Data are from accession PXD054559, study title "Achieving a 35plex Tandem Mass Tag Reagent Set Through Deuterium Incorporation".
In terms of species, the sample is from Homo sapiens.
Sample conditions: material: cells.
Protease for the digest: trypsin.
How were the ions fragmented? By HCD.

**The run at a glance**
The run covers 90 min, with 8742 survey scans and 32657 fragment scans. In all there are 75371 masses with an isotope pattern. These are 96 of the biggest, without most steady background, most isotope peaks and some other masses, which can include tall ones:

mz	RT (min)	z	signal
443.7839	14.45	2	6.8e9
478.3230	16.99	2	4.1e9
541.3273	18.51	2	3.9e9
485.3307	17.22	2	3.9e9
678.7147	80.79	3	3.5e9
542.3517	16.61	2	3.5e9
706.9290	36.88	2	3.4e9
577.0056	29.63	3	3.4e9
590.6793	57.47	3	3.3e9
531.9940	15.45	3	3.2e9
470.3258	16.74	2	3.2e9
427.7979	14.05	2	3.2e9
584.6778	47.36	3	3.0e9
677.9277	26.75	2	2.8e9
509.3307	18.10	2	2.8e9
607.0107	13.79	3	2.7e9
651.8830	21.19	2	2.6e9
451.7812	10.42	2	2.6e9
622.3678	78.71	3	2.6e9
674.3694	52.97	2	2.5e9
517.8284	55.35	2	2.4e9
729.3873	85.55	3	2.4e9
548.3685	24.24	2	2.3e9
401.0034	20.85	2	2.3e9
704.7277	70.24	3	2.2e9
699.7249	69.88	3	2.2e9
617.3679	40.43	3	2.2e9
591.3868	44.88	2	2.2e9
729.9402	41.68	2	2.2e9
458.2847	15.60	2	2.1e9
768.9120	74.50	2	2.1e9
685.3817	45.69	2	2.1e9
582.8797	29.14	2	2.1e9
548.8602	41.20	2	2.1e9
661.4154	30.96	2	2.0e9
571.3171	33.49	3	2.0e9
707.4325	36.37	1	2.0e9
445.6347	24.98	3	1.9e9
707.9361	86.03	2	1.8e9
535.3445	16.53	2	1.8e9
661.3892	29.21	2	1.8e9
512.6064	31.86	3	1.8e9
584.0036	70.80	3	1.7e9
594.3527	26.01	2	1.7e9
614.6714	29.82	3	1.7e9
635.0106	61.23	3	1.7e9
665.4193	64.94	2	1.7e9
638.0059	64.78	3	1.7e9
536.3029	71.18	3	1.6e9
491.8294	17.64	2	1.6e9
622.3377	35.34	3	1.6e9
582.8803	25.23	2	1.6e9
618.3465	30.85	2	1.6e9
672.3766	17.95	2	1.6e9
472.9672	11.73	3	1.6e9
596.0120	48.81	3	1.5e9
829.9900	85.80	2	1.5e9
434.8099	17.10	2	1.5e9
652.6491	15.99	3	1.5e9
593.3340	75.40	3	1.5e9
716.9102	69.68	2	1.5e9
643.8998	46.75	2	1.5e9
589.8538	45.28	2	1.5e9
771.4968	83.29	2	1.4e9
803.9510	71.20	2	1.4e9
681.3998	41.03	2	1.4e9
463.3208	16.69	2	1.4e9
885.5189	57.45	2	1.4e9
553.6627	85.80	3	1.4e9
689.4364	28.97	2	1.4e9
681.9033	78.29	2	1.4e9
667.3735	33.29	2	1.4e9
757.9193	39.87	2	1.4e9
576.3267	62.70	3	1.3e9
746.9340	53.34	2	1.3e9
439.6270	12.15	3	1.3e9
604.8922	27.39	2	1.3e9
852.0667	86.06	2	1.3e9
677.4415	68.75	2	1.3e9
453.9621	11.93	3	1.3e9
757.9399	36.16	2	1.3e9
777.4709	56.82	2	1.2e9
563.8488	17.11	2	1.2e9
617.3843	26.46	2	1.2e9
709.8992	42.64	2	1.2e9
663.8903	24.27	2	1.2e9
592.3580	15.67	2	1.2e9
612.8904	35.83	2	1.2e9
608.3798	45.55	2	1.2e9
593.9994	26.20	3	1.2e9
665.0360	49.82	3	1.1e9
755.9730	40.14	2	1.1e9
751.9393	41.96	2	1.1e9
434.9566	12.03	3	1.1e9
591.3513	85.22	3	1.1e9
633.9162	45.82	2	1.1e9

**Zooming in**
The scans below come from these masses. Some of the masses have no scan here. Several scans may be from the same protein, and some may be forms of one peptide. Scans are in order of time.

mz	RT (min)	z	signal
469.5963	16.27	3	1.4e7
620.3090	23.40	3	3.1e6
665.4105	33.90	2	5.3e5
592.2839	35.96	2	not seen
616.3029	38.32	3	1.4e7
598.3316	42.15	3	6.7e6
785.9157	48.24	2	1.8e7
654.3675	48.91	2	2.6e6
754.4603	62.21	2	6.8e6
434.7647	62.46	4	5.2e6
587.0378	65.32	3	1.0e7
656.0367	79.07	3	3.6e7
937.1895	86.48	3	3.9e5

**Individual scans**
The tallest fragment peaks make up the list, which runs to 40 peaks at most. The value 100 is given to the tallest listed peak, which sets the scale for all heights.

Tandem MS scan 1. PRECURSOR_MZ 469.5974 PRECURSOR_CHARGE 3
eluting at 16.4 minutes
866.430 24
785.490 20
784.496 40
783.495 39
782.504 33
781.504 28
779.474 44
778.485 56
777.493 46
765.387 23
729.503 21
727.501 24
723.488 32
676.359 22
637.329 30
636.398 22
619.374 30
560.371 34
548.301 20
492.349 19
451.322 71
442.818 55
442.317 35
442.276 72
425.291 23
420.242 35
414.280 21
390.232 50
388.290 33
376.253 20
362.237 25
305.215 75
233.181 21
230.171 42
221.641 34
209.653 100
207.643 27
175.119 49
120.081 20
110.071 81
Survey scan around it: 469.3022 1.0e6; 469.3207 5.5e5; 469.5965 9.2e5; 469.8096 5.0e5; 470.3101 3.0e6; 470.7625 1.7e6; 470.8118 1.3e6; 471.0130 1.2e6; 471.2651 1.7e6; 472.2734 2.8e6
Peak assignments:
110.07,Imm-H
120.08,Imm-F
175.12,y1
221.64,b1++
305.22,whole tag
414.28,a1
442.28,b1
637.33,y5
765.39,y6
866.43,y7
Likeliest peptide: [+304.2071]-HVTQEFVSR (0.98)
From: Integrin beta-4 (ITGB4, P16144)

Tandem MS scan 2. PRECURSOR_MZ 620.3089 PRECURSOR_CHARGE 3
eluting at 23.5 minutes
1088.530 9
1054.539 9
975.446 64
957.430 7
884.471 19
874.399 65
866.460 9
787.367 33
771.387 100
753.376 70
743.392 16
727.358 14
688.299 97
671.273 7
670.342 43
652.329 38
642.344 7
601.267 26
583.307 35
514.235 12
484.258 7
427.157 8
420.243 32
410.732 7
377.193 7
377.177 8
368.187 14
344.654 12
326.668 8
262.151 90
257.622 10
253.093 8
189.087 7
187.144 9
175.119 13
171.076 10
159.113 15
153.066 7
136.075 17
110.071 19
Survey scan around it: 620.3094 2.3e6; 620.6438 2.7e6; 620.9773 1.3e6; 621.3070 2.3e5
Peak assignments:
110.07,Imm-H
136.08,Imm-Y
171.08,internal ST-H2O
175.12,y1
189.09,internal ST
253.09,internal HD
257.62,y4++
262.15,y2
344.65,y6++
377.18,y3
420.24,b1
427.16,internal SSHD
514.24,y4
583.31,b2
601.27,y5
642.34,a3
652.33,b3-H2O
670.34,b3
671.27,y6-NH3
688.30,y6
743.39,a4
753.38,b4-H2O
771.39,b4
787.37,y7
866.46,b5-H2O
874.40,y8
884.47,b5
957.43,y9-H2O
975.45,y9
1054.54,b7-H2O
1088.53,y10
Likeliest peptide: [+304.2071]-DYSTLTSVSSHDSR (0.99)
From: Integrin beta-4 (ITGB4, P16144)

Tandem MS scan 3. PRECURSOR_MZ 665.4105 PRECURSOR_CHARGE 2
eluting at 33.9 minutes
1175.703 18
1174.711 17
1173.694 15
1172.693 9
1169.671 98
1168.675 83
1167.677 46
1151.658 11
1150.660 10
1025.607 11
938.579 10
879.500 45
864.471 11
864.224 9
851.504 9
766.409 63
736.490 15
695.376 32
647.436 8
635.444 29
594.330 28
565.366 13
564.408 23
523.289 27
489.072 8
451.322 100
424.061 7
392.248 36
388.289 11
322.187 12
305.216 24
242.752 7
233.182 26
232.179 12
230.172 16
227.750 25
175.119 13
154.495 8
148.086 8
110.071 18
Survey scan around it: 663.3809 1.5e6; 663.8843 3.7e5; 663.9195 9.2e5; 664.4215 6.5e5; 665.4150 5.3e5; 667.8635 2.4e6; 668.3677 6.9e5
Peak assignments:
305.22,whole tag
392.25,b1
451.32,y1
523.29,b2
564.41,y2
594.33,b3
635.44,y3
695.38,b4
736.49,y4
766.41,b5
851.50,a6
879.50,b6
938.58,y6
Likeliest peptide: [+304.2071]-SMATAIK[+304.2071] (0.90)
From: Prominin-1 (PROM1, O43490)

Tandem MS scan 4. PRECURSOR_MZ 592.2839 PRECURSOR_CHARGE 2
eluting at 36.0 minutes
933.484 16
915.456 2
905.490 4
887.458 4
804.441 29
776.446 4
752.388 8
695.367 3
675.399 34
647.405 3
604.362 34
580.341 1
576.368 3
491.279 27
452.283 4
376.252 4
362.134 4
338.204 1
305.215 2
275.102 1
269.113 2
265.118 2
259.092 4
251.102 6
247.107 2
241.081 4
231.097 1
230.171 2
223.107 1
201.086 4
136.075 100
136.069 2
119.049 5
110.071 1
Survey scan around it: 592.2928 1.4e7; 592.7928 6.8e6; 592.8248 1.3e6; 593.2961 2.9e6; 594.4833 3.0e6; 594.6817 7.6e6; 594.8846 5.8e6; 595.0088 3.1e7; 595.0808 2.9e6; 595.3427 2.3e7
Peak assignments:
136.08,Imm-Y
251.10,y2-H2O
269.11,y2
305.22,whole tag
452.28,b1
580.34,b2
695.37,b3
752.39,b4
887.46,a5
915.46,b5
Likeliest peptide: [+304.2071]-FQDGYYS (0.95)
From: ATP-dependent DNA/RNA helicase DHX36 (DHX36, Q9H2U1)

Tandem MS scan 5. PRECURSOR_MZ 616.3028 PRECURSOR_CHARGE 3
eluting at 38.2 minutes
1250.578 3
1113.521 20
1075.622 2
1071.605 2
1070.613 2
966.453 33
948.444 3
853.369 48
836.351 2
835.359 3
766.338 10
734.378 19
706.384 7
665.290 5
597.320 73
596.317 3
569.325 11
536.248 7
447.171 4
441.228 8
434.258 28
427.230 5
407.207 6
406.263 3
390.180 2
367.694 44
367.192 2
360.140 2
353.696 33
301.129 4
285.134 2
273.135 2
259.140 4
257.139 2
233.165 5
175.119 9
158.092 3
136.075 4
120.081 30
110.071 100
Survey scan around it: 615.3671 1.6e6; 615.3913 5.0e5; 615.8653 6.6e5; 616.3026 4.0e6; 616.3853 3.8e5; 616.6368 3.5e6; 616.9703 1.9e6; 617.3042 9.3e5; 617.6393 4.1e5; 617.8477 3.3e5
Peak assignments:
110.07,Imm-H
120.08,Imm-F
136.08,Imm-Y
158.09,y1-NH3
175.12,y1
257.14,internal HF-CO
259.14,y2-NH3
273.14,internal YH-CO
285.13,internal HF
301.13,internal YH
360.14,internal TEE
367.69,b3++
390.18,y3-NH3
406.26,a1
407.21,y3
434.26,b1
441.23,b4++
447.17,internal STEE
536.25,y4
569.33,a2
597.32,b2
665.29,y5
706.38,a3
734.38,b3
766.34,y6
835.36,y7-H2O
836.35,y7-NH3
853.37,y7
948.44,y8-H2O
966.45,y8
1113.52,y9
1250.58,y10
Likeliest peptide: [+304.2071]-EYHFISTEEMTR (0.99)
From: 55 kDa erythrocyte membrane protein (MPP1, Q00013)

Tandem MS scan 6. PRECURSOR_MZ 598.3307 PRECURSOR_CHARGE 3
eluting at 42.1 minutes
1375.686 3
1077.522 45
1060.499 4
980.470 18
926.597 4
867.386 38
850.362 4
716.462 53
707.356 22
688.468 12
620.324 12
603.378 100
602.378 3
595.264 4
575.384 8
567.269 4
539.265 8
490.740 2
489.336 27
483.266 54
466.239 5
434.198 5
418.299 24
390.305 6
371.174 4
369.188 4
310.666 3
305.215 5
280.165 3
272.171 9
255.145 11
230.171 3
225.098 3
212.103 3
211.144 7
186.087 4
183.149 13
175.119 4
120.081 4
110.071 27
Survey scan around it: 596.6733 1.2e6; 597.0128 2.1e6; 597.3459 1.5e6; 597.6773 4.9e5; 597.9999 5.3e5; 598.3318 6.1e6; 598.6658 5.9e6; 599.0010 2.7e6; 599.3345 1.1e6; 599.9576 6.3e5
Peak assignments:
110.07,Imm-H
175.12,y1
183.15,internal LP-CO
186.09,internal AN
211.14,internal LP
212.10,internal PN
225.10,internal SH
255.15,y2-NH3
272.17,y2
305.22,whole tag
310.67,y5++
369.19,y3-NH3
371.17,internal PLC[+57.0215]
390.31,a1
418.30,b1
434.20,y7++
466.24,y4-NH3
483.27,y4
489.34,b2
490.74,y8++
539.27,y9++
575.38,a3
595.26,internal PLC[+57.0215]SH
603.38,b3
620.32,y5
688.47,a4
707.36,y6
716.46,b4
850.36,y7-NH3
867.39,y7
926.60,b6
980.47,y8
1060.50,y9-NH3
1077.52,y9
1375.69,y12
Likeliest peptide: [+304.2071]-IANLPLC[+57.0215]SHPNPR (0.99)
From: Spermidine synthase (SRM, P19623)

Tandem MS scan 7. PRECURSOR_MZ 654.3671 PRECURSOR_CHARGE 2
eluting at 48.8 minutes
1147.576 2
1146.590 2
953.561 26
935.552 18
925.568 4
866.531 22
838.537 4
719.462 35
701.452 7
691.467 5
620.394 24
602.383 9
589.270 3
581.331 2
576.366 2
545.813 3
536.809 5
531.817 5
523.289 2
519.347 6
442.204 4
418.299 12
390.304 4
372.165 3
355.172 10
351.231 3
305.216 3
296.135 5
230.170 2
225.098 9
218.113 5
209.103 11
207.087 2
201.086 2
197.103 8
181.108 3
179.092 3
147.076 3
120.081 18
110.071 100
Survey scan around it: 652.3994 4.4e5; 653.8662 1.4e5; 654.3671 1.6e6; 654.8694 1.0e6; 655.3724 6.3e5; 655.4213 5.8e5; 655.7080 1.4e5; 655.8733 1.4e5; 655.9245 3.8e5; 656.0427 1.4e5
Peak assignments:
110.07,Imm-H
120.08,Imm-F
147.08,y1
181.11,internal HA-CO
197.10,internal SH-CO
201.09,y2-NH3
207.09,internal SH-H2O
209.10,internal HA
218.11,y2
225.10,internal SH
296.14,internal SHA
305.22,whole tag
355.17,y3
372.17,internal FSH
390.30,a1
418.30,b1
442.20,y4
519.35,b2
536.81,b7-H2O++
545.81,b7++
581.33,b8++
589.27,y5
602.38,b3-H2O
620.39,b3
691.47,a4
701.45,b4-H2O
719.46,b4
838.54,a5
866.53,b5
925.57,a6
935.55,b6-H2O
953.56,b6
Likeliest peptide: [+304.2071]-ITTVFSHAQ (0.99)
From: Small ribosomal subunit protein eS27 (RPS27, P42677) (or a close relative)

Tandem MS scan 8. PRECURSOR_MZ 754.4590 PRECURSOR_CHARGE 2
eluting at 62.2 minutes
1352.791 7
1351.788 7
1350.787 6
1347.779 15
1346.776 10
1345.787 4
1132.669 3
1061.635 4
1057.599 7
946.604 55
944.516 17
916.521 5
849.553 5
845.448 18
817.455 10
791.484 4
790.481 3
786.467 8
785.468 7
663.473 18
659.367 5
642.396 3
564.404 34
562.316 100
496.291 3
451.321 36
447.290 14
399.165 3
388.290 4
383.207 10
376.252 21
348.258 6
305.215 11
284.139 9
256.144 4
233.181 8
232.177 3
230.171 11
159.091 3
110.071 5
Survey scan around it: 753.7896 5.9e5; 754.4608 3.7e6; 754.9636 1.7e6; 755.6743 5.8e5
Peak assignments:
159.09,Imm-W
256.14,internal PW-CO
284.14,internal PW
305.22,whole tag
348.26,a1
376.25,b1
383.21,internal PWV
399.17,internal DPW
447.29,b2
451.32,y1
496.29,internal PWVL
562.32,b3
564.40,y2
659.37,b4
663.47,y3
817.46,a5
845.45,b5
849.55,y4
916.52,a6
944.52,b6
946.60,y5
1057.60,b7
1061.64,y6
1132.67,y7
Likeliest peptide: [+304.2071]-AADPWVLK[+304.2071] (0.99)
From: Microtubule cross-linking factor 2 (MTCL2, O94964)

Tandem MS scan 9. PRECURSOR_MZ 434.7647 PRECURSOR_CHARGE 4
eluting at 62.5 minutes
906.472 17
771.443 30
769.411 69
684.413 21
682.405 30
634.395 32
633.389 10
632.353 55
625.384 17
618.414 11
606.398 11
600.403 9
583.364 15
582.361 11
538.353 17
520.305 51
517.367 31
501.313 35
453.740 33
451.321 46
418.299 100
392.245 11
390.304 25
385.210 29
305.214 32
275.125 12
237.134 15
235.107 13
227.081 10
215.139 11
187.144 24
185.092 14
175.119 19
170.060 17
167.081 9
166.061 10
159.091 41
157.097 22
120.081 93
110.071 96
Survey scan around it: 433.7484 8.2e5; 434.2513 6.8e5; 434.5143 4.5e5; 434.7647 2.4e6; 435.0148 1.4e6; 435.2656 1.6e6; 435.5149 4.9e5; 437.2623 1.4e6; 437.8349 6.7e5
Peak assignments:
110.07,Imm-H
157.10,internal GV
175.12,y1
187.14,internal TL-CO
215.14,internal TL
237.13,internal VH
275.13,internal HH
305.21,whole tag
385.21,y7++
390.30,a1
418.30,b1
453.74,y8++
501.31,y5
517.37,b2
600.40,b3-H2O
618.41,b3
632.35,y6
769.41,y7
906.47,y8
Likeliest peptide: [+304.2071]-LVTLVHHMGGVIR (0.99)
From: Protein ECT2 (ECT2, Q9H8V3)

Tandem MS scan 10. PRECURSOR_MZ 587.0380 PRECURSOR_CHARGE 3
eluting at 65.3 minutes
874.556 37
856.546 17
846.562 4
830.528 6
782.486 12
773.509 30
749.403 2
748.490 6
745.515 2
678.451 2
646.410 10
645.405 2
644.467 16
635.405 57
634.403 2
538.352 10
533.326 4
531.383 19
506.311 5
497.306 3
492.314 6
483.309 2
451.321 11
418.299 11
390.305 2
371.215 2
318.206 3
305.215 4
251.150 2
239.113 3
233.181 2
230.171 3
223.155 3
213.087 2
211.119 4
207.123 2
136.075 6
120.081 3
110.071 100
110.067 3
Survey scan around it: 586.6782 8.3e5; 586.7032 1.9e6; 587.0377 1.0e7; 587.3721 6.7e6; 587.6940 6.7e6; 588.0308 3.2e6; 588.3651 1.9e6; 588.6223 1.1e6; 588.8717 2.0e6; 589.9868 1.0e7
Peak assignments:
110.07,Imm-H
211.12,internal TH-CO
223.16,internal HL-CO
239.11,internal TH
251.15,internal HL
305.22,whole tag
318.21,y3++
390.31,a1
418.30,b1
451.32,y1
497.31,b6-H2O++
506.31,b6++
531.38,b2
538.35,y2
635.41,y3
644.47,b3
745.52,a4
748.49,y4
773.51,b4
846.56,a5
856.55,b5-H2O
874.56,b5
Likeliest peptide: [+304.2071]-LLLETHLPSK[+304.2071] (0.99)
From: Nucleolar protein 56 (NOP56, O00567)

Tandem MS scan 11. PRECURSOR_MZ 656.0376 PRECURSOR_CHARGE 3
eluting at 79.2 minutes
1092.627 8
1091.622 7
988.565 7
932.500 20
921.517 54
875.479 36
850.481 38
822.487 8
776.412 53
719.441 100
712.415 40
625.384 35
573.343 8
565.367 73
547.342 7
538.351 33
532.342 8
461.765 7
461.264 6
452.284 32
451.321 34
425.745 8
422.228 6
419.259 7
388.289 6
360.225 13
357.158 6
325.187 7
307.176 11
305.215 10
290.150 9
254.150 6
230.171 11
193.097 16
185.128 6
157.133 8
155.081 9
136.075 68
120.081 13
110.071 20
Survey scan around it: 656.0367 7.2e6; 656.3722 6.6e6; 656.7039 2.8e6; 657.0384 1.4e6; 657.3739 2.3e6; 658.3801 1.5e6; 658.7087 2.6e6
Peak assignments:
120.08,Imm-F
136.08,Imm-Y
155.08,internal PG
157.13,internal AI-CO
185.13,internal AI
305.22,whole tag
357.16,internal PGMA
451.32,y1
452.28,b1
538.35,y2
565.37,b2
625.38,y3
712.42,y4
719.44,b4
822.49,a5
850.48,b5
875.48,y5
921.52,b6
932.50,y6
1091.62,b8
1092.63,b8 isotope
Likeliest peptide: [+304.2071]-FLPGMAIGYSSSK[+304.2071] (0.99)
From: Spermidine synthase (SRM, P19623)

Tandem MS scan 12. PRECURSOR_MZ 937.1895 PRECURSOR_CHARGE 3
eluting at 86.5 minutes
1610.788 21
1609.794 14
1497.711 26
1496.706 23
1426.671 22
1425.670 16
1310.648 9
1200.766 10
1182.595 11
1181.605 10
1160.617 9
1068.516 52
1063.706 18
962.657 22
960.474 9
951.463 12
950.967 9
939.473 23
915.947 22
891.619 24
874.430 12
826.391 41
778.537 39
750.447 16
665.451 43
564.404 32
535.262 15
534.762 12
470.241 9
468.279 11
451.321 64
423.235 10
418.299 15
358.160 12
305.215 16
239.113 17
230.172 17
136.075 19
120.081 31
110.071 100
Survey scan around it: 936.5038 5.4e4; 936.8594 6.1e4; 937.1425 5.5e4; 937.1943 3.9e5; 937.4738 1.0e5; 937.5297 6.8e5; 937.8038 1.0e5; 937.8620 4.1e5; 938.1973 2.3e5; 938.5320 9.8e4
Peak assignments:
110.07,Imm-H
136.08,Imm-Y
239.11,internal HT
305.22,whole tag
358.16,internal EDL
423.24,internal AIHT
451.32,y1
468.28,b1
564.40,y2
665.45,y3
778.54,y4
826.39,b4
891.62,y5
915.95,b13-NH3++
939.47,b5
950.97,b14-H2O++
951.46,b14-NH3++
962.66,y6
1063.71,y7
1068.52,b6
1181.61,b7
1200.77,y8
1310.65,b8
1425.67,b9
1426.67,b9 isotope
1496.71,b10
1497.71,b10 isotope
1609.79,b11
1610.79,b11 isotope
Likeliest peptide: [+304.2071]-YNEDLELEDAIHTAILTLK[+304.2071] (0.99)
From: Proteasome subunit alpha type-2 (PSMA2, P25787)

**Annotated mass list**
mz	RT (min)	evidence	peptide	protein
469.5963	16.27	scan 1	[+304.2071]-HVTQEFVSR	ITGB4
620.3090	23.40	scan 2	[+304.2071]-DYSTLTSVSSHDSR	ITGB4
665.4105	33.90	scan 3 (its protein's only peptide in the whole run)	[+304.2071]-SMATAIK[+304.2071]	PROM1 (rests on one peptide)
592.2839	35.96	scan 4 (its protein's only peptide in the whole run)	[+304.2071]-FQDGYYS	DHX36 (rests on one peptide)
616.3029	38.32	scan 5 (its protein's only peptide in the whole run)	[+304.2071]-EYHFISTEEMTR	MPP1 (rests on one peptide)
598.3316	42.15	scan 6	[+304.2071]-IANLPLC[+57.0215]SHPNPR	SRM
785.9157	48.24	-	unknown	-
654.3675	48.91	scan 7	[+304.2071]-ITTVFSHAQ	RPS27 (or a close relative)
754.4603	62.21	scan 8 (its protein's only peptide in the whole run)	[+304.2071]-AADPWVLK[+304.2071]	MTCL2 (rests on one peptide)
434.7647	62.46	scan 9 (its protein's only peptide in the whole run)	[+304.2071]-LVTLVHHMGGVIR	ECT2 (rests on one peptide)
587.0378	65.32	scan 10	[+304.2071]-LLLETHLPSK[+304.2071]	NOP56
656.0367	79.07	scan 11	[+304.2071]-FLPGMAIGYSSSK[+304.2071]	SRM
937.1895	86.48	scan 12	[+304.2071]-YNEDLELEDAIHTAILTLK[+304.2071]	PSMA2

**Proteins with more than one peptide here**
- Scans 1 and 2: 2 peptides of Integrin beta-4 (ITGB4, P16144). These scans cover residues 1509-1522 and 1795-1803 of its 1822 residues.
- Scans 6 and 11: 2 peptides of Spermidine synthase (SRM, P19623). These scans cover residues 83-95 and 136-148 of its 302 residues.